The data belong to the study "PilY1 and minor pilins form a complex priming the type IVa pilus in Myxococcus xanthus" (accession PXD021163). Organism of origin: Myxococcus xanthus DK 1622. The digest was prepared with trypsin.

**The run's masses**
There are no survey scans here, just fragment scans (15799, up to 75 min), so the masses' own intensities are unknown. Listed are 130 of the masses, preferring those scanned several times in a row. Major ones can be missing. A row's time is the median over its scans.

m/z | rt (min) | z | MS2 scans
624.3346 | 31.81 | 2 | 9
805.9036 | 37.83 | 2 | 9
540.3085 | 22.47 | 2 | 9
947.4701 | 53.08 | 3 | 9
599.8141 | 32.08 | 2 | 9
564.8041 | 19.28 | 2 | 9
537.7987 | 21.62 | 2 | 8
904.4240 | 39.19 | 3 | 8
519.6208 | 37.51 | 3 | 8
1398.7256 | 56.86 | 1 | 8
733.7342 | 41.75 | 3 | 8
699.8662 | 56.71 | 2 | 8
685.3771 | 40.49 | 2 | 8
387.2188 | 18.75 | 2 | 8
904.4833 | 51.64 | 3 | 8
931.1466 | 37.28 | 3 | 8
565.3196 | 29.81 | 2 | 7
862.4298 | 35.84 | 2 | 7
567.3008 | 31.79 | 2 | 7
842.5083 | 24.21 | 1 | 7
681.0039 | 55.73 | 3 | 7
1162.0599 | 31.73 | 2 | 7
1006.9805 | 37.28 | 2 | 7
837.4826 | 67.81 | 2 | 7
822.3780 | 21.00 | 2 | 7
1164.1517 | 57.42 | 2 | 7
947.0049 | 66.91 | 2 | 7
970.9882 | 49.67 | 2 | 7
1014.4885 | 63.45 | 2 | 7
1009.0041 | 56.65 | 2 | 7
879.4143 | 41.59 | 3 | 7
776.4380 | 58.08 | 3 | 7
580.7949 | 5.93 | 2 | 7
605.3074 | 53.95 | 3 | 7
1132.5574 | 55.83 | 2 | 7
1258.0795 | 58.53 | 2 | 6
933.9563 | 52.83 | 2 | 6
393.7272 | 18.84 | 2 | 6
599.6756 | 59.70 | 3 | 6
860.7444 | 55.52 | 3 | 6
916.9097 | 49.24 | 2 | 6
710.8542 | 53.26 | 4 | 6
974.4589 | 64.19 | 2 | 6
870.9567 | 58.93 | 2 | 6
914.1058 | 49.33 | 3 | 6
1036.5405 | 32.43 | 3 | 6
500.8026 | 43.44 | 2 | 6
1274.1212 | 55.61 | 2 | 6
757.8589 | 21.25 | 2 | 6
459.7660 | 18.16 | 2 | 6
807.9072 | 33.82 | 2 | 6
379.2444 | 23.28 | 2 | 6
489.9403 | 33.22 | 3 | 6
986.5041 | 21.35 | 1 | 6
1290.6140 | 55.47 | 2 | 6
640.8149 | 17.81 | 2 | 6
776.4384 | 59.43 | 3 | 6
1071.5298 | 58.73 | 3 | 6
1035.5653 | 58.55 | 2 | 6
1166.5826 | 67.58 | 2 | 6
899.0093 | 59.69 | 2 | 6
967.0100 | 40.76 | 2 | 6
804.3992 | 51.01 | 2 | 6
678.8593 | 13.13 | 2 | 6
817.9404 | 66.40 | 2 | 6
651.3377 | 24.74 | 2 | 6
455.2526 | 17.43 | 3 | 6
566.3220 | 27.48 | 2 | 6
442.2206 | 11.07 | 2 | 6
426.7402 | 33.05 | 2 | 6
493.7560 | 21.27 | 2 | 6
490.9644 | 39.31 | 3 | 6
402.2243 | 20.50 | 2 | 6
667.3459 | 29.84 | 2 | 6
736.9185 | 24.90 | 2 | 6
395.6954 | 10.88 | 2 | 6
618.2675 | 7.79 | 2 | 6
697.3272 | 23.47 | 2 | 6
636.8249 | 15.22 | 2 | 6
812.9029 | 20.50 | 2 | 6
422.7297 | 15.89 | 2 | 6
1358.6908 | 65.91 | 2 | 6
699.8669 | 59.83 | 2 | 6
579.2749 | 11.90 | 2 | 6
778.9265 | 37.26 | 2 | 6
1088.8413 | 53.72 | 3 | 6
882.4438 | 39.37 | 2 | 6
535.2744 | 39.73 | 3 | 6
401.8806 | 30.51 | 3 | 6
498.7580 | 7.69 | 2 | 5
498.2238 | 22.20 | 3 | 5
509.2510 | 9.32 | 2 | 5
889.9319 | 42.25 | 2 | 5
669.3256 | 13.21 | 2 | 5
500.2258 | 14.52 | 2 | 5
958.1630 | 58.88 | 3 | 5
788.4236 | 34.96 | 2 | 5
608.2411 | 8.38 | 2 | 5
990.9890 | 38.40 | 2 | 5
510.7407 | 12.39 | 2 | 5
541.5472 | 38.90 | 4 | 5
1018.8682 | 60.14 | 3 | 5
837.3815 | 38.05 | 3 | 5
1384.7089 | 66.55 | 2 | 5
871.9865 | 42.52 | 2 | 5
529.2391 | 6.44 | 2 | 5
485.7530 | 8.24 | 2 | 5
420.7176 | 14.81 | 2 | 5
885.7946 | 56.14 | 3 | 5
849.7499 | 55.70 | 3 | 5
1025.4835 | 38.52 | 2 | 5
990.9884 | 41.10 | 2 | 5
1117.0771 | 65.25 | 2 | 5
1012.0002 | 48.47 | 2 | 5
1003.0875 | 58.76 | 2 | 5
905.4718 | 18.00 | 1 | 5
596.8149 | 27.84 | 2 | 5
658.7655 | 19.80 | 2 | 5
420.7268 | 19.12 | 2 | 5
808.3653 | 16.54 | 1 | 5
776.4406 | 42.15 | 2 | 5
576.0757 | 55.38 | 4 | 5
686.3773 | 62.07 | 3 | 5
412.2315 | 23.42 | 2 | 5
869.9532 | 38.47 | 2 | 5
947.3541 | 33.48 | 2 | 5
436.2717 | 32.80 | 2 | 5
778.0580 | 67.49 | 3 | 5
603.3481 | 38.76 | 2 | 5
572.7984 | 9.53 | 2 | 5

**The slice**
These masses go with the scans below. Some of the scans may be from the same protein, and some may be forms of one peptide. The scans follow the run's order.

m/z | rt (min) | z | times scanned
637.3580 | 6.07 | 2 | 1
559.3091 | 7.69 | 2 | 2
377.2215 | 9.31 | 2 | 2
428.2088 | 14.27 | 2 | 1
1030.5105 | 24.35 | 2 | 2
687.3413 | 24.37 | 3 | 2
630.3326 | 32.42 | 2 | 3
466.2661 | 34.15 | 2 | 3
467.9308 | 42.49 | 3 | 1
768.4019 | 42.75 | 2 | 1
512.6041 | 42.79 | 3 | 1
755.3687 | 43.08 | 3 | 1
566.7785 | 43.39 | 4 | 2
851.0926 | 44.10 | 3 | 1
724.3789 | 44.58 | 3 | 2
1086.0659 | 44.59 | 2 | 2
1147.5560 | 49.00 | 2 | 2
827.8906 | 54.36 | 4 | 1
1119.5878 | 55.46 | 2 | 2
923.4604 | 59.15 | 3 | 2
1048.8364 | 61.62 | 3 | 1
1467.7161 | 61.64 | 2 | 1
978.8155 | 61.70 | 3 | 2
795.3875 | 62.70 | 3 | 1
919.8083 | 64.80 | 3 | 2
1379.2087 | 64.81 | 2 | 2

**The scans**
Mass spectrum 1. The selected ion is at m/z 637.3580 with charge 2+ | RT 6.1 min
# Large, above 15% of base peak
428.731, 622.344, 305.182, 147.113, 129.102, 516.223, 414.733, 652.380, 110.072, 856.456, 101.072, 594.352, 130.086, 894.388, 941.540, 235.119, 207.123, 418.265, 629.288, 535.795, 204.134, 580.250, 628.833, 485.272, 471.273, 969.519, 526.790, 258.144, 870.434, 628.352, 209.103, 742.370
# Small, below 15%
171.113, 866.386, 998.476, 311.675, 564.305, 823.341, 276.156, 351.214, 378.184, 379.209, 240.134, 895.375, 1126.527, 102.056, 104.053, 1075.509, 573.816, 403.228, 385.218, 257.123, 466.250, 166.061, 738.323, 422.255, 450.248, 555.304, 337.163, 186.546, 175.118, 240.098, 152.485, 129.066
Peptide: RTAHGVPHITGK (high)
From: Penicillin acylase family protein (MXAN_2906, Q1D8A6)
Interpreted peaks: 147.113: y1, 204.134: y2, 305.182: y3, 418.265: y4, 652.380: y6, 466.250: b4, 622.344: b6, 311.675: b6 2+, 856.456: b8, 428.731: b8 2+, 485.272: b9 2+, 535.795: b10 2+, 564.305: b11 2+, 129.102: y1-H2O, 130.086: y1-NH3, 526.790: b10-H2O 2+, 555.304: b11-H2O 2+, 628.352: precursor-H2O 2+, 207.123: PH-CO internal, 209.103: AH internal, 235.119: PH internal, 110.072: immonium H

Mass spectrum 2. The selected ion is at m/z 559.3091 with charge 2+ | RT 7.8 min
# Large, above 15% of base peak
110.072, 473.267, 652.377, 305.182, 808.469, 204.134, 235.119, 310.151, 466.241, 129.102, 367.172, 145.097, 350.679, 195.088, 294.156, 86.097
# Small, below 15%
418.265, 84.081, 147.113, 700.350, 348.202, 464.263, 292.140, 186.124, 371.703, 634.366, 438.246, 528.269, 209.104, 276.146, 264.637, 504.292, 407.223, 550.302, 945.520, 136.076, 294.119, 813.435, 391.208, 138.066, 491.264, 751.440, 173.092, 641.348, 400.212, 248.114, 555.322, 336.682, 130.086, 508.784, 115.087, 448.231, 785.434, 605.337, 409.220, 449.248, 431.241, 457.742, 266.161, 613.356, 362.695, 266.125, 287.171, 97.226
Relative to scan 1, the neutral mass is about 156.10 Da lighter. The peaks in common include scan 1's y1, y2, y3, y4 and y6. Moved by the same mass, divided by the ion's charge: scan 1's b4 to 310.151 (b3 here), b6 to 466.241 (b5 here), b8 to 700.350 (b7 here), b8 2+ to 350.679 (b7 2+ here), b9 2+ to 407.223 (b8 2+ here).
Peptide: TAHGVPHITGK (high)
From: Penicillin acylase family protein (MXAN_2906, Q1D8A6)
Interpreted peaks: 147.113: y1, 204.134: y2, 305.182: y3, 418.265: y4, 555.322: y5, 652.377: y6, 751.440: y7, 808.469: y8, 945.520: y9, 473.267: y9 2+, 508.784: y10 2+, 173.092: b2, 310.151: b3, 367.172: b4, 466.241: b5, 700.350: b7, 350.679: b7 2+, 813.435: b8, 407.223: b8 2+, 457.742: b9 2+, 129.102: y1-H2O, 130.086: y1-NH3, 186.124: y2-H2O, 287.171: y3-H2O, 634.366: y6-H2O, 464.263: y9-H2O 2+, 292.140: b3-H2O, 448.231: b5-H2O, 145.097: a2, 438.246: a5, 550.302: precursor-H2O 2+, 195.088: HG internal, 209.104: AH internal, 235.119: PH internal, 266.125: AHG internal, 294.156: HGV internal, 348.202: PHI internal, 391.208: HGVP internal, 409.220: HITG internal, 449.248: PHIT internal, 84.081: immonium K-NH3, 86.097: immonium L/I, 110.072: immonium H

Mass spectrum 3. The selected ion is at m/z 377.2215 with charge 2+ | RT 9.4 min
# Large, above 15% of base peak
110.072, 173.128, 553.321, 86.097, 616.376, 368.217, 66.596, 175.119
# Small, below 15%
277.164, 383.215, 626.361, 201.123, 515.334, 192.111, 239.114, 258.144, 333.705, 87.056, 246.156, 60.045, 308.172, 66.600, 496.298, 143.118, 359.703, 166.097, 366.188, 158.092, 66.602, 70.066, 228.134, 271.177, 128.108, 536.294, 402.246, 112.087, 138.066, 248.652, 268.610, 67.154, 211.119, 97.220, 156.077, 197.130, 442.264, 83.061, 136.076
Peptide: SLGLHAR (high)
From: Penicillin acylase family protein (MXAN_2906, Q1D8A6)
Interpreted peaks: 175.119: y1, 246.156: y2, 383.215: y3, 496.298: y4, 248.652: y4 2+, 553.321: y5, 277.164: y5 2+, 333.705: y6 2+, 201.123: b2, 258.144: b3, 158.092: y1-NH3, 366.188: y3-NH3, 536.294: y5-NH3, 60.045: a1, 173.128: a2, 368.217: precursor-H2O 2+, 308.172: GLH internal, 86.097: immonium L/I, 110.072: immonium H, 112.087: immonium R-NH3

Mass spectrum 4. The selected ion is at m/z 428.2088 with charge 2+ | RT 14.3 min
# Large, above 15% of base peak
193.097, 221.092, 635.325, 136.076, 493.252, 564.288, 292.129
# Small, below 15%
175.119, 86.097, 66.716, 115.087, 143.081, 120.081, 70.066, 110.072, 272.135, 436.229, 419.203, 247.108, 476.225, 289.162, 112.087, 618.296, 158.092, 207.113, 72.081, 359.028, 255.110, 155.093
Peptide: GYAAGFNR (high)
From: Penicillin acylase family protein (MXAN_2906, Q1D8A6)
Interpreted peaks: 175.119: y1, 289.162: y2, 436.229: y3, 493.252: y4, 564.288: y5, 635.325: y6, 221.092: b2, 292.129: b3, 158.092: y1-NH3, 272.135: y2-NH3, 476.225: y4-NH3, 618.296: y6-NH3, 193.097: a2, 419.203: precursor-H2O 2+, 115.087: AA-CO internal, 143.081: AA internal, 112.087: immonium R-NH3, 120.081: immonium F, 136.076: immonium Y

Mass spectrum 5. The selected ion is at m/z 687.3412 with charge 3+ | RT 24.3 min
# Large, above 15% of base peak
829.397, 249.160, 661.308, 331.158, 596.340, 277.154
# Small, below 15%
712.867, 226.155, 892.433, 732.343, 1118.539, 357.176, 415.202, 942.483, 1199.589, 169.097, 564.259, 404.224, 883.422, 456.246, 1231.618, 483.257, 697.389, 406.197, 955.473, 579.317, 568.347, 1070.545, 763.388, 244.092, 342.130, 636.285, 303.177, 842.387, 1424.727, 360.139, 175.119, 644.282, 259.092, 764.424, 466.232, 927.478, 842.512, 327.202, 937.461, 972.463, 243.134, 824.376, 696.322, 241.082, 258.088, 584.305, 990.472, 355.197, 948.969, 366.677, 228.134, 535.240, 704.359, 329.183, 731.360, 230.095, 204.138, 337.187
Peptide: YIEETPKEQLPAPC[+57.0215]TGAR (high)
From: Penicillin acylase family protein (MXAN_2906, Q1D8A6)
Interpreted peaks: 175.119: y1, 303.177: y3, 404.224: y4, 564.259: y5, 661.308: y6, 331.158: y6 2+, 732.343: y7, 366.677: y7 2+, 829.397: y8, 415.202: y8 2+, 942.483: y9, 1070.545: y10, 1199.589: y11, 1424.727: y13, 712.867: y13 2+, 763.388: y14 2+, 892.433: y16 2+, 948.969: y17 2+, 277.154: b2, 406.197: b3, 535.240: b4, 636.285: b5, 990.472: b8, 1118.539: b9, 1231.618: b10, 644.282: y6-NH3, 704.359: y13-NH3 2+, 883.422: y16-H2O 2+, 972.463: b8-H2O, 249.160: a2, 169.097: PA internal, 226.155: PK internal, 230.095: PC[+57.0215]-CO internal, 241.082: EE-H2O internal, 243.134: IE internal, 258.088: PC[+57.0215] internal, 259.092: EE internal, 327.202: TPK internal, 337.187: PKE-H2O internal, 342.130: EET-H2O internal, 355.197: PKE internal, 360.139: EET internal, 456.246: ETPK internal, 483.257: PKEQ internal, 596.340: PKEQL internal

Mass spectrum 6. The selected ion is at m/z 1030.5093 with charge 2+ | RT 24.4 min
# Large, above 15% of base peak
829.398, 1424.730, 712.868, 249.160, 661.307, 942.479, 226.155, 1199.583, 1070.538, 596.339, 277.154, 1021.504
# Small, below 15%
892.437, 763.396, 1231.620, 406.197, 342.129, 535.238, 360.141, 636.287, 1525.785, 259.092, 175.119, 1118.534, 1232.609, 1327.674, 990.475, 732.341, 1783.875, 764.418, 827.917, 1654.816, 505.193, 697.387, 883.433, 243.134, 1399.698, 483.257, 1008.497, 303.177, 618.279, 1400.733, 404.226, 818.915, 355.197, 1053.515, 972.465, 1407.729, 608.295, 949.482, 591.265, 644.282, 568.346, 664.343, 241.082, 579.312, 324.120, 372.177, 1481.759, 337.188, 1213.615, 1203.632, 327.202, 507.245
Same neutral mass as scan 5, at another charge and at about the same time. Recurring here: scan 5's y8, y9, y10, y11, y13, y13 2+, y14 2+ and y16 2+.
Peptide: YIEETPKEQLPAPC[+57.0215]TGAR (high)
From: Penicillin acylase family protein (MXAN_2906, Q1D8A6)
Interpreted peaks: 175.119: y1, 303.177: y3, 404.226: y4, 661.307: y6, 732.341: y7, 829.398: y8, 942.479: y9, 1070.538: y10, 1199.583: y11, 1327.674: y12, 664.343: y12 2+, 1424.730: y13, 712.868: y13 2+, 1525.785: y14, 763.396: y14 2+, 1654.816: y15, 827.917: y15 2+, 1783.875: y16, 892.437: y16 2+, 277.154: b2, 406.197: b3, 535.238: b4, 636.287: b5, 990.475: b8, 1118.534: b9, 1231.620: b10, 1399.698: b12, 644.282: y6-NH3, 1053.515: y10-NH3, 818.915: y15-H2O 2+, 883.433: y16-H2O 2+, 618.279: b5-H2O, 972.465: b8-H2O, 1213.615: b10-H2O, 249.160: a2, 507.245: a4, 608.295: a5, 1203.632: a10, 1021.504: precursor-H2O 2+, 226.155: PK internal, 241.082: EE-H2O internal, 243.134: IE internal, 259.092: EE internal, 327.202: TPK internal, 337.188: PKE-H2O internal, 342.129: EET-H2O internal, 355.197: PKE internal, 360.141: EET internal, 372.177: IEE internal, 483.257: PKEQ internal, 596.339: PKEQL internal

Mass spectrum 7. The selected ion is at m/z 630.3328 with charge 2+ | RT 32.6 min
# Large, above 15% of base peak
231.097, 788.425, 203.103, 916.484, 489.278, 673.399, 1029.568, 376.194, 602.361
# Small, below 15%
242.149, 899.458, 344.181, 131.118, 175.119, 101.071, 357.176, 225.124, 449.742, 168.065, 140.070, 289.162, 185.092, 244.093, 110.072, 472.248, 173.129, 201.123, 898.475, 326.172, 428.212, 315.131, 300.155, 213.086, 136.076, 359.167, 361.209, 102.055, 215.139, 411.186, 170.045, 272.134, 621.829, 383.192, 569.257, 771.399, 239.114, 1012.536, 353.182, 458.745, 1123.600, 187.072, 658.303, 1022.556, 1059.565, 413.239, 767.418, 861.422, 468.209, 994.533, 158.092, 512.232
Peptide: TELQDAILSNR (high)
From: Penicillin acylase family protein (MXAN_2906, Q1D8A6)
Interpreted peaks: 175.119: y1, 289.162: y2, 376.194: y3, 489.278: y4, 602.361: y5, 673.399: y6, 788.425: y7, 916.484: y8, 458.745: y8 2+, 1029.568: y9, 231.097: b2, 344.181: b3, 658.303: b6, 158.092: y1-NH3, 272.134: y2-NH3, 359.167: y3-NH3, 898.475: y8-H2O, 899.458: y8-NH3, 449.742: y8-H2O 2+, 1012.536: y9-NH3, 213.086: b2-H2O, 326.172: b3-H2O, 569.257: b5-H2O, 203.103: a2, 173.129: LS-CO internal, 187.072: DA internal, 201.123: LS internal, 242.149: LQ internal, 244.093: QD internal, 300.155: DAI internal, 315.131: QDA internal, 357.176: LQD internal, 413.239: DAIL internal, 428.212: LQDA internal, 101.071: immonium Q, 102.055: immonium E

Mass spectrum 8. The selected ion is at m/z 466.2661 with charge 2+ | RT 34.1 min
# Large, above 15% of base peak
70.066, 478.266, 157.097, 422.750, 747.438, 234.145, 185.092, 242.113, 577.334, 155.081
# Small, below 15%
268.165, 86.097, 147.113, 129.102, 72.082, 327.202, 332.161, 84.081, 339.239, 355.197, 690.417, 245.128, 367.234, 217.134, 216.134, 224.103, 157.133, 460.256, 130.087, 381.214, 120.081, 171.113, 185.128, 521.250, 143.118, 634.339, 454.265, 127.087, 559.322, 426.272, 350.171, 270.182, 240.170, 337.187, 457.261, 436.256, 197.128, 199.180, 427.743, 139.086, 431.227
Peptide: SPGLVPFSK (high)
From: Penicillin acylase family protein (MXAN_2906, Q1D8A6)
Interpreted peaks: 147.113: y1, 234.145: y2, 381.214: y3, 478.266: y4, 577.334: y5, 690.417: y6, 747.438: y7, 422.750: y8 2+, 185.092: b2, 242.113: b3, 355.197: b4, 454.265: b5, 129.102: y1-H2O, 130.087: y1-NH3, 216.134: y2-H2O, 460.256: y4-H2O, 559.322: y5-H2O, 224.103: b3-H2O, 337.187: b4-H2O, 436.256: b5-H2O, 157.097: a2, 327.202: a4, 426.272: a5, 457.261: precursor-H2O 2+, 127.087: PG-CO internal, 143.118: GL-CO internal, 155.081: PG internal, 171.113: GL internal, 197.128: VP internal, 217.134: PF-CO internal, 245.128: PF internal, 268.165: PGL internal, 270.182: GLV internal, 332.161: PFS internal, 367.234: PGLV internal, 431.227: VPFS internal, 70.066: immonium P, 72.082: immonium V, 84.081: immonium K-NH3, 86.097: immonium L/I, 120.081: immonium F

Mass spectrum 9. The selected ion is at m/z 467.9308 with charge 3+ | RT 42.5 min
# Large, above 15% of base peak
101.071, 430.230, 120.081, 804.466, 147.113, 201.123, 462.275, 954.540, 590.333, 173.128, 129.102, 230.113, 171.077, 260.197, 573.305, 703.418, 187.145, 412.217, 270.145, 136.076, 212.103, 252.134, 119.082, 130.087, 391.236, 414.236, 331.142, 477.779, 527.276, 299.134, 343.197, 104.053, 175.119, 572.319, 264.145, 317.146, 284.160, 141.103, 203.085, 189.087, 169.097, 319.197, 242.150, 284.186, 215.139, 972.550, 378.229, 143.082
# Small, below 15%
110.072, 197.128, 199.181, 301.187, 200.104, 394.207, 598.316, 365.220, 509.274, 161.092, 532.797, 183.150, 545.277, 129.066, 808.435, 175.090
Peptide: ISTQPATLQAMLK (high)
From: Penicillin acylase family protein (MXAN_2906, Q1D8A6)
Interpreted peaks: 147.113: y1, 260.197: y2, 391.236: y3, 462.275: y4, 590.333: y5, 703.418: y6, 804.466: y7, 972.550: y9, 201.123: b2, 430.230: b4, 598.316: b6, 129.102: y1-H2O, 130.087: y1-NH3, 573.305: y5-NH3, 954.540: y9-H2O, 477.779: y9-H2O 2+, 284.160: b3-H2O, 412.217: b4-H2O, 509.274: b5-H2O, 173.128: a2, 141.103: PA-CO internal, 161.092: ST-CO internal, 169.097: PA internal, 171.077: ST-H2O internal, 175.090: AM-CO internal, 187.145: TL-CO internal, 189.087: ST internal, 197.128: TL-H2O internal, 200.104: QA internal, 203.085: AM internal, 212.103: TQ-H2O internal, 215.139: TL internal, 230.113: TQ internal, 242.150: LQ internal, 252.134: PAT-H2O internal, 270.145: PAT internal, 299.134: STQ-H2O internal, 317.146: STQ internal, 331.142: QAM internal, 343.197: TLQ internal, 414.236: ATLQ internal, 101.071: immonium Q, 104.053: immonium M

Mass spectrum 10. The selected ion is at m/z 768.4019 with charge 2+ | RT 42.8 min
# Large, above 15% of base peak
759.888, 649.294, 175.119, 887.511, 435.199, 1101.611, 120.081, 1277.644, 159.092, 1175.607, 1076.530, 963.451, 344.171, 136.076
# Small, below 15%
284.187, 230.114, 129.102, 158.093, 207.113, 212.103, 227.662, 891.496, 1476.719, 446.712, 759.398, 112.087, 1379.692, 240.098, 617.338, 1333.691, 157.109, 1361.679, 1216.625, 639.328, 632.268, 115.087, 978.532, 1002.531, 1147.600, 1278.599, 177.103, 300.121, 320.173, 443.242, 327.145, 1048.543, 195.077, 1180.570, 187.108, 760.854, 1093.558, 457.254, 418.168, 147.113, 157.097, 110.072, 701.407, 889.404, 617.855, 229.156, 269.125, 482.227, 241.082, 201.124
Peptide: RYDVDSVGAIVWR (high)
From: Penicillin acylase family protein (MXAN_2906, Q1D8A6)
Interpreted peaks: 175.119: y1, 701.407: y6, 887.511: y8, 1002.531: y9, 1101.611: y10, 1216.625: y11, 1379.692: y12, 320.173: b2, 435.199: b3, 649.294: b5, 446.712: b8 2+, 963.451: b9, 482.227: b9 2+, 1076.530: b10, 1175.607: b11, 1361.679: b12, 157.109: y1-H2O, 158.093: y1-NH3, 344.171: y2-NH3, 443.242: y3-NH3, 418.168: b3-NH3, 632.268: b5-NH3, 1048.543: a10, 1333.691: a12, 759.398: precursor-H2O 2+, 759.888: precursor-NH3 2+, 129.102: VG-CO internal, 157.097: VG internal, 187.108: SV internal, 112.087: immonium R-NH3, 136.076: immonium Y, 159.092: immonium W

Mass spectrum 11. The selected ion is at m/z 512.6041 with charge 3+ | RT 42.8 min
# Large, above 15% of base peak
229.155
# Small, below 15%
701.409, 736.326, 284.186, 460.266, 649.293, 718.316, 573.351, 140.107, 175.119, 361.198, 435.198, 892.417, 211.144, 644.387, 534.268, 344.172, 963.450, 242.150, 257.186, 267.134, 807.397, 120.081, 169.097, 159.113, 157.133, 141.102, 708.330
The same neutral mass as scan 10, at another charge and at about the same time. Recurring here: scan 10's b3, b5, b9, y1 and y6.
Peptide: RYDVDSVGAIVWR (high)
From: Penicillin acylase family protein (MXAN_2906, Q1D8A6)
Interpreted peaks: 175.119: y1, 361.198: y2, 460.266: y3, 573.351: y4, 644.387: y5, 701.409: y6, 435.198: b3, 534.268: b4, 649.293: b5, 736.326: b6, 892.417: b8, 963.450: b9, 344.172: y2-NH3, 718.316: b6-H2O, 708.330: a6, 242.150: GAI internal

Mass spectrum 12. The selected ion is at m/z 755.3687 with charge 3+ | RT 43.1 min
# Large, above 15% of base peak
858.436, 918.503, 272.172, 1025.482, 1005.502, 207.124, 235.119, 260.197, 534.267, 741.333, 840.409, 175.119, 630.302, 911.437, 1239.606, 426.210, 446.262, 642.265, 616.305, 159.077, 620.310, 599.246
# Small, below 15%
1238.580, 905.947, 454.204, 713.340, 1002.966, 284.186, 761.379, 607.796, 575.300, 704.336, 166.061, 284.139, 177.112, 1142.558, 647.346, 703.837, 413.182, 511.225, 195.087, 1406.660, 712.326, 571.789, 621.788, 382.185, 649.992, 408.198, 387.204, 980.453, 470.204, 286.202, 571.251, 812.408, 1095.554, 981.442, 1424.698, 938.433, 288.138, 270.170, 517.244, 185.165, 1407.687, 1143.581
Peptide: SATGHGMVVANPHFPWEGELK (high)
From: Penicillin acylase family protein (MXAN_2906, Q1D8A6)
Interpreted peaks: 260.197: y2, 446.262: y4, 575.300: y5, 761.379: y6, 858.436: y7, 1005.502: y8, 1142.558: y9, 571.789: y9 2+, 1239.606: y10, 620.310: y10 2+, 1424.698: y12, 905.947: y16 2+, 159.077: b2, 454.204: b5, 511.225: b6, 642.265: b7, 741.333: b8, 840.409: b9, 911.437: b10, 1025.482: b11, 630.302: b13 2+, 1406.660: b14, 703.837: b14 2+, 938.433: b18 2+, 1002.966: b19 2+, 1407.687: y12-NH3, 704.336: y12-NH3 2+, 621.788: b13-NH3 2+, 426.210: a5, 713.340: a8, 812.408: a9, 195.087: GH internal, 207.124: PH-CO internal, 235.119: PH internal, 284.139: PW internal, 288.138: GMV internal, 382.185: PHF internal, 387.204: GMVV internal, 413.182: PWE internal, 470.204: PWEG internal, 599.246: PWEGE internal, 712.326: PWEGEL internal

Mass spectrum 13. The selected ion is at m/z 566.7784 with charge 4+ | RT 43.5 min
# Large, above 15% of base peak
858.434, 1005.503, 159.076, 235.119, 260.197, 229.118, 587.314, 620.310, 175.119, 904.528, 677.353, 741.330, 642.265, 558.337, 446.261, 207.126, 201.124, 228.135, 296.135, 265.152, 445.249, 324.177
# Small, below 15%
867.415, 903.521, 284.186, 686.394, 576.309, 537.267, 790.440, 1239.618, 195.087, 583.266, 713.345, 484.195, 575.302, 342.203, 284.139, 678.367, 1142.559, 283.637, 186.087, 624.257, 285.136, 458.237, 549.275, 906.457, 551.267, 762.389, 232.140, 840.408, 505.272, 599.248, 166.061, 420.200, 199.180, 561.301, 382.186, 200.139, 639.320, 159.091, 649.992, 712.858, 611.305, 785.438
Same neutral mass as scan 12, at another charge and at about the same time. The peaks in common include that scan's y2, y4, y5, y7, y8, y9, y10 and y10 2+.
Peptide: SATGHGMVVANPHFPWEGELK (high)
From: Penicillin acylase family protein (MXAN_2906, Q1D8A6)
Interpreted peaks: 260.197: y2, 446.261: y4, 575.302: y5, 858.434: y7, 1005.503: y8, 1142.559: y9, 1239.618: y10, 620.310: y10 2+, 712.858: y12 2+, 762.389: y13 2+, 649.992: y17 3+, 159.076: b2, 642.265: b7, 741.330: b8, 840.408: b9, 611.305: y10-H2O 2+, 624.257: b7-H2O, 713.345: a8, 296.135: TGH internal, 382.186: PHF internal, 420.200: ANPH internal, 599.248: PWEGE internal, 159.091: immonium W

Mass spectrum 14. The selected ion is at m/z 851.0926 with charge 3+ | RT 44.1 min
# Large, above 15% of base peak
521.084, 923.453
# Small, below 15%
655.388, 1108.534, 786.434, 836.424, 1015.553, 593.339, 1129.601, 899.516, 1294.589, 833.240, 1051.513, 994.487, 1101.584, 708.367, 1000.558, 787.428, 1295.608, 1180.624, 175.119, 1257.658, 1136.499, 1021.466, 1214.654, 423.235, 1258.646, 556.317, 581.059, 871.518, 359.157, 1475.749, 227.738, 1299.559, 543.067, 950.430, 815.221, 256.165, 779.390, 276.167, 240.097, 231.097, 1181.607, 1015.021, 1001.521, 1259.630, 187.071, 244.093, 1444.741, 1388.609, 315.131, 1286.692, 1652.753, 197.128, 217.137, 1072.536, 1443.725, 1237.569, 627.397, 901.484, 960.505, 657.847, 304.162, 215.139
Peptide: TRLNAVMLTEQGEGGASGADGLFTR (high)
From: Penicillin acylase family protein (MXAN_2906, Q1D8A6)
Interpreted peaks: 175.119: y1, 276.167: y2, 423.235: y3, 593.339: y5, 708.367: y6, 779.390: y7, 836.424: y8, 923.453: y9, 994.487: y10, 1051.513: y11, 1108.534: y12, 1237.569: y13, 1294.589: y14, 1652.753: y17, 556.317: b5, 655.388: b6, 786.434: b7, 899.516: b8, 1000.558: b9, 1129.601: b10, 1257.658: b11, 657.847: b12 2+, 1443.725: b13, 627.397: a6, 871.518: a8, 187.071: GE internal, 197.128: LT-H2O internal, 215.139: LT internal, 231.097: TE internal, 244.093: GEG internal, 315.131: EQG internal, 359.157: TEQ internal

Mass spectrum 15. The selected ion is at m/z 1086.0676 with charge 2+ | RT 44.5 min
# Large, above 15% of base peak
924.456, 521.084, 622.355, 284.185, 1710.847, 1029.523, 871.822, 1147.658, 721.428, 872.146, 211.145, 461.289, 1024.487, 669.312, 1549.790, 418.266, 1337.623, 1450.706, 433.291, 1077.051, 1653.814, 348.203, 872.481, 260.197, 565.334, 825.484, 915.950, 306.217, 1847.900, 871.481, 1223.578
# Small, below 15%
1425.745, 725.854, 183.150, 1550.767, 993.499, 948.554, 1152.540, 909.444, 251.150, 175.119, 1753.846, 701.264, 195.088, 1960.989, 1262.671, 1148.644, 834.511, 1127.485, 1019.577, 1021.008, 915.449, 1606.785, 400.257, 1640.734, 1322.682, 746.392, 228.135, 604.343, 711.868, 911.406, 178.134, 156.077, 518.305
Peptide: IPIHGGGNYDGAANIVGFGTLK (high)
From: Penicillin acylase family protein (MXAN_2906, Q1D8A6)
Interpreted peaks: 260.197: y2, 418.266: y4, 565.334: y5, 622.355: y6, 721.428: y7, 834.511: y8, 948.554: y9, 1019.577: y10, 1147.658: y12, 1262.671: y13, 1425.745: y14, 1653.814: y17, 1710.847: y18, 1847.900: y19, 924.456: y19 2+, 1960.989: y20, 1029.523: y21 2+, 211.145: b2, 461.289: b4, 518.305: b5, 746.392: b8, 909.444: b9, 1024.487: b10, 1152.540: b12, 1223.578: b13, 1337.623: b14, 669.312: b14 2+, 1450.706: b15, 725.854: b15 2+, 1549.790: b16, 1606.785: b17, 1753.846: b18, 400.257: y4-H2O, 604.343: y6-H2O, 915.449: y19-H2O 2+, 915.950: y19-NH3 2+, 1021.008: y21-NH3 2+, 306.217: b3-H2O, 183.150: a2, 433.291: a4, 1077.051: precursor-H2O 2+, 195.088: HG internal, 228.135: NI internal, 251.150: IH internal, 348.203: PIH internal

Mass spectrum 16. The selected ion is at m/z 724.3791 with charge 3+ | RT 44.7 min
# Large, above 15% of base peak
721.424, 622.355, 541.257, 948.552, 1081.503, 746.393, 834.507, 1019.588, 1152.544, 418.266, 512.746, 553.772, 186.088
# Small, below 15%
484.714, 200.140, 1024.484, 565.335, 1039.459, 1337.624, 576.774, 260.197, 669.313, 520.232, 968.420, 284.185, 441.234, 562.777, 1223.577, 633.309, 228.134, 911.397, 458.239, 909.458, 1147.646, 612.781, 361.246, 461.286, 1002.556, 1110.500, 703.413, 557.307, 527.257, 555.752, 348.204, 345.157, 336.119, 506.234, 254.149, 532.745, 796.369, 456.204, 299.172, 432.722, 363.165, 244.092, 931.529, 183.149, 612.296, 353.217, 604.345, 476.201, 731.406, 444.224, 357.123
The same neutral mass as scan 15, at another charge and at about the same time. The peaks in common include scan 15's y4, y5, y6, y7, y8, y9, y10 and y12.
Peptide: IPIHGGGNYDGAANIVGFGTLK (high)
From: Penicillin acylase family protein (MXAN_2906, Q1D8A6)
Interpreted peaks: 260.197: y2, 361.246: y3, 418.266: y4, 565.335: y5, 622.355: y6, 721.424: y7, 834.507: y8, 948.552: y9, 1019.588: y10, 1147.646: y12, 461.286: b4, 746.393: b8, 909.458: b9, 1024.484: b10, 512.746: b10 2+, 1081.503: b11, 541.257: b11 2+, 1152.544: b12, 576.774: b12 2+, 1223.577: b13, 612.296: b13 2+, 1337.624: b14, 669.313: b14 2+, 604.345: y6-H2O, 703.413: y7-H2O, 931.529: y9-NH3, 1002.556: y10-NH3, 532.745: b11-NH3 2+, 183.149: a2, 186.088: AN internal, 200.140: NI-CO internal, 228.134: NI internal, 244.092: DGA internal, 299.172: ANI internal, 336.119: YDG internal, 348.204: PIH internal, 363.165: GFGT internal

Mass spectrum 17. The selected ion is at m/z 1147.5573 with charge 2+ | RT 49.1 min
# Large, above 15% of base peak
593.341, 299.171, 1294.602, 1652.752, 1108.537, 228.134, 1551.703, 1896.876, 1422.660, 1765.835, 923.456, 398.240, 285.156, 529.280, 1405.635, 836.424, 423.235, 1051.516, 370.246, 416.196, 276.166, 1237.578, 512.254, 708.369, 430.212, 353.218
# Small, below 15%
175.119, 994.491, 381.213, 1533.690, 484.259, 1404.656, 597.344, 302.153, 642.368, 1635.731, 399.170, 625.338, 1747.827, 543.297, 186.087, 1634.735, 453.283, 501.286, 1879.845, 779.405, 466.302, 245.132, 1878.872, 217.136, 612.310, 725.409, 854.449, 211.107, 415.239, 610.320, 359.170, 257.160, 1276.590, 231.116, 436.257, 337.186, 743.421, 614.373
Relative to scan 14, this peptide measures about 257.16 Da lighter. The peaks in common include scan 14's y8, y9, y10, y11, y12, y13, y14 and y17. Shifted by that mass: scan 14's b6 to 398.240 (b4 here), b7 to 529.280 (b5 here), b8 to 642.368 (b6 here).
Peptide: LNAVMLTEQGEGGASGADGLFTR (high)
From: Penicillin acylase family protein (MXAN_2906, Q1D8A6)
Interpreted peaks: 175.119: y1, 276.166: y2, 423.235: y3, 593.341: y5, 708.369: y6, 779.405: y7, 836.424: y8, 923.456: y9, 994.491: y10, 1051.516: y11, 1108.537: y12, 1237.578: y13, 1294.602: y14, 1422.660: y15, 1551.703: y16, 1652.752: y17, 1765.835: y18, 1896.876: y19, 228.134: b2, 299.171: b3, 398.240: b4, 529.280: b5, 642.368: b6, 1276.590: y14-H2O, 1404.656: y15-H2O, 1405.635: y15-NH3, 1533.690: y16-H2O, 1634.735: y17-H2O, 1635.731: y17-NH3, 1747.827: y18-H2O, 1878.872: y19-H2O, 1879.845: y19-NH3, 211.107: b2-NH3, 381.213: b4-NH3, 512.254: b5-NH3, 625.338: b6-NH3, 854.449: b8-H2O, 370.246: a4, 501.286: a5, 614.373: a6, 186.087: NA internal, 217.136: ML-CO internal, 231.116: VM internal, 245.132: ML internal, 285.156: NAV internal, 302.153: AVM internal, 415.239: AVML internal, 416.196: NAVM internal

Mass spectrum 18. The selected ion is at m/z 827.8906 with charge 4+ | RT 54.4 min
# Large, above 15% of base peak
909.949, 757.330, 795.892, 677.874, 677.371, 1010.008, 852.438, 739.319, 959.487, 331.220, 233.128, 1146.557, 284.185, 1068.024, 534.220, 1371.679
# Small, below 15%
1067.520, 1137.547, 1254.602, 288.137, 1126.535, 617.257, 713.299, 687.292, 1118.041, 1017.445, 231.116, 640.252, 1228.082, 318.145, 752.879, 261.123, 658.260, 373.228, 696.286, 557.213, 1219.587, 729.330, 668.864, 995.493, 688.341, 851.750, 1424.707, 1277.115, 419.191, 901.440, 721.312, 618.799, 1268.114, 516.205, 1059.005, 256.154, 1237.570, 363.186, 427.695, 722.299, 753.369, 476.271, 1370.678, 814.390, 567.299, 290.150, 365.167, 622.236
Peptide: C[+57.0215]TGHTTVPYGTDTVDISQAC[+57.0215]SLIAQWDRR (high)
From: Penicillin acylase family protein (MXAN_2906, Q1D8A6)
Interpreted peaks: 331.220: y2, 688.341: y11 2+, 795.892: y13 2+, 852.438: y14 2+, 909.949: y15 2+, 959.487: y16 2+, 1010.008: y17 2+, 1067.520: y18 2+, 1118.041: y19 2+, 1146.557: y20 2+, 1228.082: y21 2+, 557.213: b5, 658.260: b6, 757.330: b7, 427.695: b8 2+, 1017.445: b9, 814.390: y6-NH3, 901.440: y15-NH3 2+, 1059.005: y18-NH3 2+, 1137.547: y20-H2O 2+, 640.252: b6-H2O, 739.319: b7-H2O, 687.292: b13-H2O 2+, 729.330: a7, 233.128: PY-CO internal, 261.123: PY internal, 318.145: PYG internal, 419.191: PYGT internal, 534.220: PYGTD internal, 1068.024: y18 2+ isotope

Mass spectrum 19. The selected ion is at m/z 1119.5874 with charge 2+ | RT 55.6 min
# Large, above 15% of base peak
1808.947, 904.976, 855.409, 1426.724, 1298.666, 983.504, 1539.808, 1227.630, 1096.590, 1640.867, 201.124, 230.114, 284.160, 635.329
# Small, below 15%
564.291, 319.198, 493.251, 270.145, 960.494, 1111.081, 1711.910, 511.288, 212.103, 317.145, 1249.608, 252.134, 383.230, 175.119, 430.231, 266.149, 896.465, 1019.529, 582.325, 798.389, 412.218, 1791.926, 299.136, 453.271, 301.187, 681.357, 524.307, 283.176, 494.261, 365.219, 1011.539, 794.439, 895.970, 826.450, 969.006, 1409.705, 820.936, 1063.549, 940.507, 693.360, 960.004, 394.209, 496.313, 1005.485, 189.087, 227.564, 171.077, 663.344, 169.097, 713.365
Compared with scan 9, the neutral mass is about 836.39 Da heavier. Recurring here: that scan's b2 and b4. Shifted by that mass: scan 9's y1 to 983.504 (y9 here), y2 to 1096.590 (y10 here), y3 to 1227.630 (y11 here), y4 to 1298.666 (y12 here), y5 to 1426.724 (y13 here).
Peptide: ISTQPATLQAMLKGYAAGFNR (high)
From: Penicillin acylase family protein (MXAN_2906, Q1D8A6)
Interpreted peaks: 175.119: y1, 493.251: y4, 564.291: y5, 635.329: y6, 798.389: y7, 855.409: y8, 983.504: y9, 1096.590: y10, 1227.630: y11, 1298.666: y12, 1426.724: y13, 1539.808: y14, 1640.867: y15, 820.936: y15 2+, 1808.947: y17, 904.976: y17 2+, 969.006: y18 2+, 1019.529: y19 2+, 201.124: b2, 430.231: b4, 940.507: b9, 1011.539: b10, 1409.705: y13-NH3, 1791.926: y17-NH3, 895.970: y17-H2O 2+, 896.465: y17-NH3 2+, 960.004: y18-H2O 2+, 960.494: y18-NH3 2+, 284.160: b3-H2O, 412.218: b4-H2O, 681.357: b7-H2O, 794.439: b8-H2O, 1111.081: precursor-NH3 2+, 169.097: PA internal, 171.077: ST-H2O internal, 189.087: ST internal, 212.103: TQ-H2O internal, 230.114: TQ internal, 252.134: PAT-H2O internal, 270.145: PAT internal, 299.136: STQ-H2O internal, 317.145: STQ internal, 383.230: PATL internal, 511.288: PATLQ internal, 582.325: PATLQA internal

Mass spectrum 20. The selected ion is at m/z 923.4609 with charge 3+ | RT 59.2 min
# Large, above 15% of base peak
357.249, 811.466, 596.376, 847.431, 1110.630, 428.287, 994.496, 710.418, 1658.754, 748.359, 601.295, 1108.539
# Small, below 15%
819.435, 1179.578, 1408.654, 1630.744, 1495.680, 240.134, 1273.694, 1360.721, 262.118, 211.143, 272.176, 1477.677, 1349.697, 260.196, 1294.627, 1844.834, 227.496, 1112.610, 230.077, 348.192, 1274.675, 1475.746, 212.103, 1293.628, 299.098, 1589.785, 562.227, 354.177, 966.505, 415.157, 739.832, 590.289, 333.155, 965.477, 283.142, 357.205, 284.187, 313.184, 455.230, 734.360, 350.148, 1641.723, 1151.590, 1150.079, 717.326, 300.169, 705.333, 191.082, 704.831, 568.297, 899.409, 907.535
Peptide: LDRTDFVFNANDSYWLTNPAAPLK (high)
From: Penicillin acylase family protein (MXAN_2906, Q1D8A6)
Interpreted peaks: 260.196: y2, 357.249: y3, 428.287: y4, 596.376: y6, 710.418: y7, 811.466: y8, 1110.630: y10, 1273.694: y11, 1360.721: y12, 1475.746: y13, 1589.785: y14, 601.295: b5, 748.359: b6, 847.431: b7, 994.496: b8, 1108.539: b9, 1179.578: b10, 590.289: b10 2+, 1293.628: b11, 1408.654: b12, 704.831: b12 2+, 1495.680: b13, 1658.754: b14, 1844.834: b15, 907.535: y9-NH3, 1477.677: b13-H2O, 739.832: b13-NH3 2+, 1641.723: b14-NH3, 819.435: a7, 966.505: a8, 1151.590: a10, 1630.744: a14, 211.143: PL internal, 212.103: NP internal, 230.077: ND internal, 240.134: PAA internal, 262.118: FN internal, 272.176: WL-CO internal, 283.142: NPA internal, 300.169: WL internal, 333.155: FNA internal, 350.148: YW internal, 354.177: NPAA internal, 415.157: NAND internal, 705.333: b12 2+ isotope, 1294.627: b11 isotope

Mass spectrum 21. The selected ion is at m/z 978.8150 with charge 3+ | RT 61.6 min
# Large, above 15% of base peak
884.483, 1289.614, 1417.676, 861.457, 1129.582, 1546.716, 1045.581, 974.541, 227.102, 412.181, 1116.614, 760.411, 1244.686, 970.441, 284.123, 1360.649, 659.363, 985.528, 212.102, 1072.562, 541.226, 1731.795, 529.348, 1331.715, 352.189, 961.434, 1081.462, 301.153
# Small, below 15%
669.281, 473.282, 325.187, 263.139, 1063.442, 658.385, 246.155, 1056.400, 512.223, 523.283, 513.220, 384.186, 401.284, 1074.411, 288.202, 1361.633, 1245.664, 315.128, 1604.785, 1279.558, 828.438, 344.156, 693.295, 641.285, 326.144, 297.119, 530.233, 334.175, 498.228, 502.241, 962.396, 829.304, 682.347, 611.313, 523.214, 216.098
Peptide: AGNTWYTDATPTPNLSQAALTTWNIAR (high)
From: Penicillin acylase family protein (MXAN_2906, Q1D8A6)
Interpreted peaks: 246.155: y2, 473.282: y4, 659.363: y5, 760.411: y6, 861.457: y7, 974.541: y8, 1045.581: y9, 523.283: y9 2+, 1116.614: y10, 1244.686: y11, 1331.715: y12, 828.438: y15 2+, 344.156: b4, 530.233: b5, 693.295: b6, 1081.462: b10, 1279.558: b12, 326.144: b4-H2O, 512.223: b5-H2O, 962.396: b9-H2O, 1063.442: b10-H2O, 502.241: a5, 325.187: PNL internal, 611.313: PNLSQA internal

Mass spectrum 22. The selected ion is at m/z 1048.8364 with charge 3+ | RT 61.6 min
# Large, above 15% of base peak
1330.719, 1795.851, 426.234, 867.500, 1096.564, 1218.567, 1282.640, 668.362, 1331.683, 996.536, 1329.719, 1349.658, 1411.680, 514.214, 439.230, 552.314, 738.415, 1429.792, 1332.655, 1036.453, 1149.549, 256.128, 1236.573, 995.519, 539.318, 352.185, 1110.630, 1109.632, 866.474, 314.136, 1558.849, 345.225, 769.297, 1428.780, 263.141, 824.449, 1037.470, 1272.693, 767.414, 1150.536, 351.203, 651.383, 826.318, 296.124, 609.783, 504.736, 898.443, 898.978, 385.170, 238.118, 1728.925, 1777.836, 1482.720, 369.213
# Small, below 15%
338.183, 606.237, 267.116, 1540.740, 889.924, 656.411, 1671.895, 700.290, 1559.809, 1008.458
Peptide: MYSSHYGPIISIPDTAEWTEQSVLTYR (high)
From: Penicillin acylase family protein (MXAN_2906, Q1D8A6)
Interpreted peaks: 338.183: y2, 439.230: y3, 552.314: y4, 651.383: y5, 738.415: y6, 866.474: y7, 995.519: y8, 1096.564: y9, 1282.640: y10, 1411.680: y11, 1482.720: y12, 1795.851: y15, 606.237: b5, 769.297: b6, 826.318: b7, 1036.453: b9, 1149.549: b10, 1236.573: b11, 1349.658: b12, 1777.836: y15-H2O, 889.924: y15-NH3 2+, 1218.567: b11-H2O, 609.783: b11-H2O 2+, 267.116: a2, 1008.458: a9, 296.124: PDT-H2O internal, 314.136: PDT internal, 385.170: PDTA internal, 514.214: PDTAE internal, 700.290: PDTAEW internal

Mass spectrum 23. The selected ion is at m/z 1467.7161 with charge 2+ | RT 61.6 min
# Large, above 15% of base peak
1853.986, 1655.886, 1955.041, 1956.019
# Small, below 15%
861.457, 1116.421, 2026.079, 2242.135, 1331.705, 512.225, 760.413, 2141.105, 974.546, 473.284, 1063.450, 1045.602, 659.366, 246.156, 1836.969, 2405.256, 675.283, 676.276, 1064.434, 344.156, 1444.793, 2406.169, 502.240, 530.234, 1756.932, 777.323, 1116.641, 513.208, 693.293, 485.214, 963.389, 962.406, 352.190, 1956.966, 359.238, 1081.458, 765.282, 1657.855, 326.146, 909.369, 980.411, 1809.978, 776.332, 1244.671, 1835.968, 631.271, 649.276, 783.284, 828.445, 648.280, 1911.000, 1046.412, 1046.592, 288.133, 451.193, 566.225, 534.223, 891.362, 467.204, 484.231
The same neutral mass as scan 21, at another charge and at about the same time. Shared peaks include scan 21's y4, y5, y6, y7, y8, y11, y12 and y15 2+.
Peptide: AGNTWYTDATPTPNLSQAALTTWNIAR (high)
From: Penicillin acylase family protein (MXAN_2906, Q1D8A6)
Interpreted peaks: 246.156: y2, 359.238: y3, 473.284: y4, 659.366: y5, 760.413: y6, 861.457: y7, 974.546: y8, 1244.671: y11, 1331.705: y12, 1444.793: y13, 1655.886: y15, 828.445: y15 2+, 1756.932: y16, 1853.986: y17, 1955.041: y18, 2026.079: y19, 2141.105: y20, 2242.135: y21, 344.156: b4, 530.234: b5, 693.293: b6, 909.369: b8, 980.411: b9, 1081.458: b10, 1835.968: y17-H2O, 1836.969: y17-NH3, 326.146: b4-H2O, 512.225: b5-H2O, 513.208: b5-NH3, 675.283: b6-H2O, 676.276: b6-NH3, 776.332: b7-H2O, 777.323: b7-NH3, 891.362: b8-H2O, 962.406: b9-H2O, 963.389: b9-NH3, 1063.450: b10-H2O, 1064.434: b10-NH3, 502.240: a5, 288.133: TW internal, 566.225: WYTD internal

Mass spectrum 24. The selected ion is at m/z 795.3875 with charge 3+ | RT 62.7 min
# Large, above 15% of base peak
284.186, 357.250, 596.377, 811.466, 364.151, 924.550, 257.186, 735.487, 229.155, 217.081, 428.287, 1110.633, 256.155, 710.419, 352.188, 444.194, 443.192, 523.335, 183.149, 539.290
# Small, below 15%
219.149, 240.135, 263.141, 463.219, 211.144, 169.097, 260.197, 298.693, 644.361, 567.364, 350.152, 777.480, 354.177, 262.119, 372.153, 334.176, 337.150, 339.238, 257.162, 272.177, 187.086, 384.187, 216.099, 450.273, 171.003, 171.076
Compared with scan 20, this peptide measures about 384.22 Da lighter. Shared peaks include scan 20's y2, y3, y4, y6, y7, y8 and y10. Moved by the same mass: that scan's b5 to 217.081 (b2 here), b7 to 463.219 (b4 here).
Peptide: TDFVFNANDSYWLTNPAAPLK (high)
From: Penicillin acylase family protein (MXAN_2906, Q1D8A6)
Interpreted peaks: 260.197: y2, 357.250: y3, 428.287: y4, 596.377: y6, 298.693: y6 2+, 710.419: y7, 811.466: y8, 924.550: y9, 1110.633: y10, 217.081: b2, 364.151: b3, 463.219: b4, 339.238: y3-H2O, 169.097: PA internal, 183.149: PL-CO internal, 211.144: PL internal, 216.099: TN internal, 240.135: PAA internal, 262.119: FN internal, 350.152: YW internal, 354.177: NPAA internal, 384.187: TNPA internal, 450.273: PAAPL internal

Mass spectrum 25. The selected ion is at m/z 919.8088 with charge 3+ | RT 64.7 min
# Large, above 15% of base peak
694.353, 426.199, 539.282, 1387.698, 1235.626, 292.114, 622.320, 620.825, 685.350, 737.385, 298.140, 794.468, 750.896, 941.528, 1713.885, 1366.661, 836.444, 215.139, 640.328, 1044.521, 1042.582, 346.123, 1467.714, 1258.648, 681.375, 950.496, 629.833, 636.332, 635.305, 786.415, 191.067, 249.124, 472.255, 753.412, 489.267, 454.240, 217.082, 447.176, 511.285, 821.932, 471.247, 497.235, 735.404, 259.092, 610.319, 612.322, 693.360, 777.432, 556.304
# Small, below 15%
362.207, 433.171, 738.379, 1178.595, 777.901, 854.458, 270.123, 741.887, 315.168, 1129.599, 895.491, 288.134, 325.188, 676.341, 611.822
Peptide: QWRPILFTSEEIAAAPAEQITLTGD (high)
From: Penicillin acylase family protein (MXAN_2906, Q1D8A6)
Interpreted peaks: 191.067: y2, 292.114: y3, 1044.521: y10, 471.247: b3, 681.375: b5, 794.468: b6, 941.528: b7, 1042.582: b8, 1258.648: b10, 629.833: b10 2+, 1387.698: b11, 694.353: b11 2+, 750.896: b12 2+, 786.415: b13 2+, 821.932: b14 2+, 1713.885: b15, 777.432: b6-NH3, 556.304: b9-H2O 2+, 620.825: b10-H2O 2+, 685.350: b11-H2O 2+, 741.887: b12-H2O 2+, 777.901: b13-NH3 2+, 215.139: IT internal, 217.082: SE internal, 249.124: FT internal, 259.092: EE internal, 298.140: PAE internal, 346.123: SEE internal, 362.207: LFT internal, 426.199: PAEQ internal, 539.282: PAEQI internal, 640.328: PAEQIT internal

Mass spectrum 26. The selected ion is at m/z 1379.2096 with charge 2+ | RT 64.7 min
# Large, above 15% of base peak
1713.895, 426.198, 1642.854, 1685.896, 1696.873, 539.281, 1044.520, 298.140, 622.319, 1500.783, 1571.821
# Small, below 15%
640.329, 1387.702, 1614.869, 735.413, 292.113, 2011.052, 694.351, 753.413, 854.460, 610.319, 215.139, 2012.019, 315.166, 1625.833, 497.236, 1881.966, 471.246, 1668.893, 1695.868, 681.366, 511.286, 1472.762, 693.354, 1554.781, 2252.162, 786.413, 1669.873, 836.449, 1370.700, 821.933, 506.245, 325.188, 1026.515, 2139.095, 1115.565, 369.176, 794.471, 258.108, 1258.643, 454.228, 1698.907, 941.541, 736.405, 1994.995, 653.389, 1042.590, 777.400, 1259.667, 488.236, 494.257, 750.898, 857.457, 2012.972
The same neutral mass as scan 25, at another charge and at about the same time. The peaks in common include that scan's b10, b11, b12 2+, b13 2+, b14 2+, b15, y3 and y10.
Peptide: QWRPILFTSEEIAAAPAEQITLTGD (high)
From: Penicillin acylase family protein (MXAN_2906, Q1D8A6)
Interpreted peaks: 292.113: y3, 506.245: y5, 1044.520: y10, 1115.565: y11, 1370.700: y14, 471.246: b3, 794.471: b6, 941.541: b7, 1042.590: b8, 1258.643: b10, 1387.702: b11, 1500.783: b12, 750.898: b12 2+, 1571.821: b13, 786.413: b13 2+, 1642.854: b14, 821.933: b14 2+, 1713.895: b15, 857.457: b15 2+, 1881.966: b17, 2011.052: b18, 2139.095: b19, 2252.162: b20, 488.236: y5-H2O, 1026.515: y10-H2O, 454.228: b3-NH3, 1554.781: b13-NH3, 777.400: b13-H2O 2+, 1625.833: b14-NH3, 1695.868: b15-H2O, 1696.873: b15-NH3, 1614.869: a14, 1685.896: a15, 215.139: IT internal, 258.108: EQ internal, 298.140: PAE internal, 369.176: APAE internal, 426.198: PAEQ internal, 539.281: PAEQI internal, 640.329: PAEQIT internal

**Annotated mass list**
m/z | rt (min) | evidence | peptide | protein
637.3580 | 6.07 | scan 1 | RTAHGVPHITGK | Penicillin acylase family protein (Q1D8A6)
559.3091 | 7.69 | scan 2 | TAHGVPHITGK | Penicillin acylase family protein (Q1D8A6)
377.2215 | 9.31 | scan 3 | SLGLHAR | Penicillin acylase family protein (Q1D8A6)
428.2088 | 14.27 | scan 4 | GYAAGFNR | Penicillin acylase family protein (Q1D8A6)
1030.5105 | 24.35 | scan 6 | YIEETPKEQLPAPC[+57.0215]TGAR | Penicillin acylase family protein (Q1D8A6)
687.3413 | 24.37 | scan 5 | YIEETPKEQLPAPC[+57.0215]TGAR | Penicillin acylase family protein (Q1D8A6)
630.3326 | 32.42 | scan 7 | TELQDAILSNR | Penicillin acylase family protein (Q1D8A6)
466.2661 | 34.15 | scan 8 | SPGLVPFSK | Penicillin acylase family protein (Q1D8A6)
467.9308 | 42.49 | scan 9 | ISTQPATLQAMLK | Penicillin acylase family protein (Q1D8A6)
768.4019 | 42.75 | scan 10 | RYDVDSVGAIVWR | Penicillin acylase family protein (Q1D8A6)
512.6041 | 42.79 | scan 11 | RYDVDSVGAIVWR | Penicillin acylase family protein (Q1D8A6)
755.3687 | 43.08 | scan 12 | SATGHGMVVANPHFPWEGELK | Penicillin acylase family protein (Q1D8A6)
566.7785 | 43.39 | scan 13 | SATGHGMVVANPHFPWEGELK | Penicillin acylase family protein (Q1D8A6)
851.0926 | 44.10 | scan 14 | TRLNAVMLTEQGEGGASGADGLFTR | Penicillin acylase family protein (Q1D8A6)
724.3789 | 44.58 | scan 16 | IPIHGGGNYDGAANIVGFGTLK | Penicillin acylase family protein (Q1D8A6)
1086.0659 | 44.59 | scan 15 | IPIHGGGNYDGAANIVGFGTLK | Penicillin acylase family protein (Q1D8A6)
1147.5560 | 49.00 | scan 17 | LNAVMLTEQGEGGASGADGLFTR | Penicillin acylase family protein (Q1D8A6)
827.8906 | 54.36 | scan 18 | C[+57.0215]TGHTTVPYGTDTVDISQAC[+57.0215]SLIAQWDRR | Penicillin acylase family protein (Q1D8A6)
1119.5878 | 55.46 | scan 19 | ISTQPATLQAMLKGYAAGFNR | Penicillin acylase family protein (Q1D8A6)
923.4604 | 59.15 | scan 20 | LDRTDFVFNANDSYWLTNPAAPLK | Penicillin acylase family protein (Q1D8A6)
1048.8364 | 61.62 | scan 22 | MYSSHYGPIISIPDTAEWTEQSVLTYR | Penicillin acylase family protein (Q1D8A6)
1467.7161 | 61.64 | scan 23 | AGNTWYTDATPTPNLSQAALTTWNIAR | Penicillin acylase family protein (Q1D8A6)
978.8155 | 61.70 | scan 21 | AGNTWYTDATPTPNLSQAALTTWNIAR | Penicillin acylase family protein (Q1D8A6)
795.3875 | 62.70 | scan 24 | TDFVFNANDSYWLTNPAAPLK | Penicillin acylase family protein (Q1D8A6)
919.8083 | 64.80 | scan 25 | QWRPILFTSEEIAAAPAEQITLTGD | Penicillin acylase family protein (Q1D8A6)
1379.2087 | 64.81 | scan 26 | QWRPILFTSEEIAAAPAEQITLTGD | Penicillin acylase family protein (Q1D8A6)

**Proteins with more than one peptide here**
- Scans 1, 2, 3, 4, 5, 6, 7, 8, 9, 10, 11, 12, 13, 14, 15, 16, 17, 18, 19, 20, 21, 22, 23, 24, 25 and 26: 20 peptides of Penicillin acylase family protein (MXAN_2906, Q1D8A6). These scans cover residues 47-58, 111-117, 122-160, 233-253, 345-371, 417-443, 479-487, 491-514, 531-566, 581-621, 702-723 and 799-823 of its 823 residues.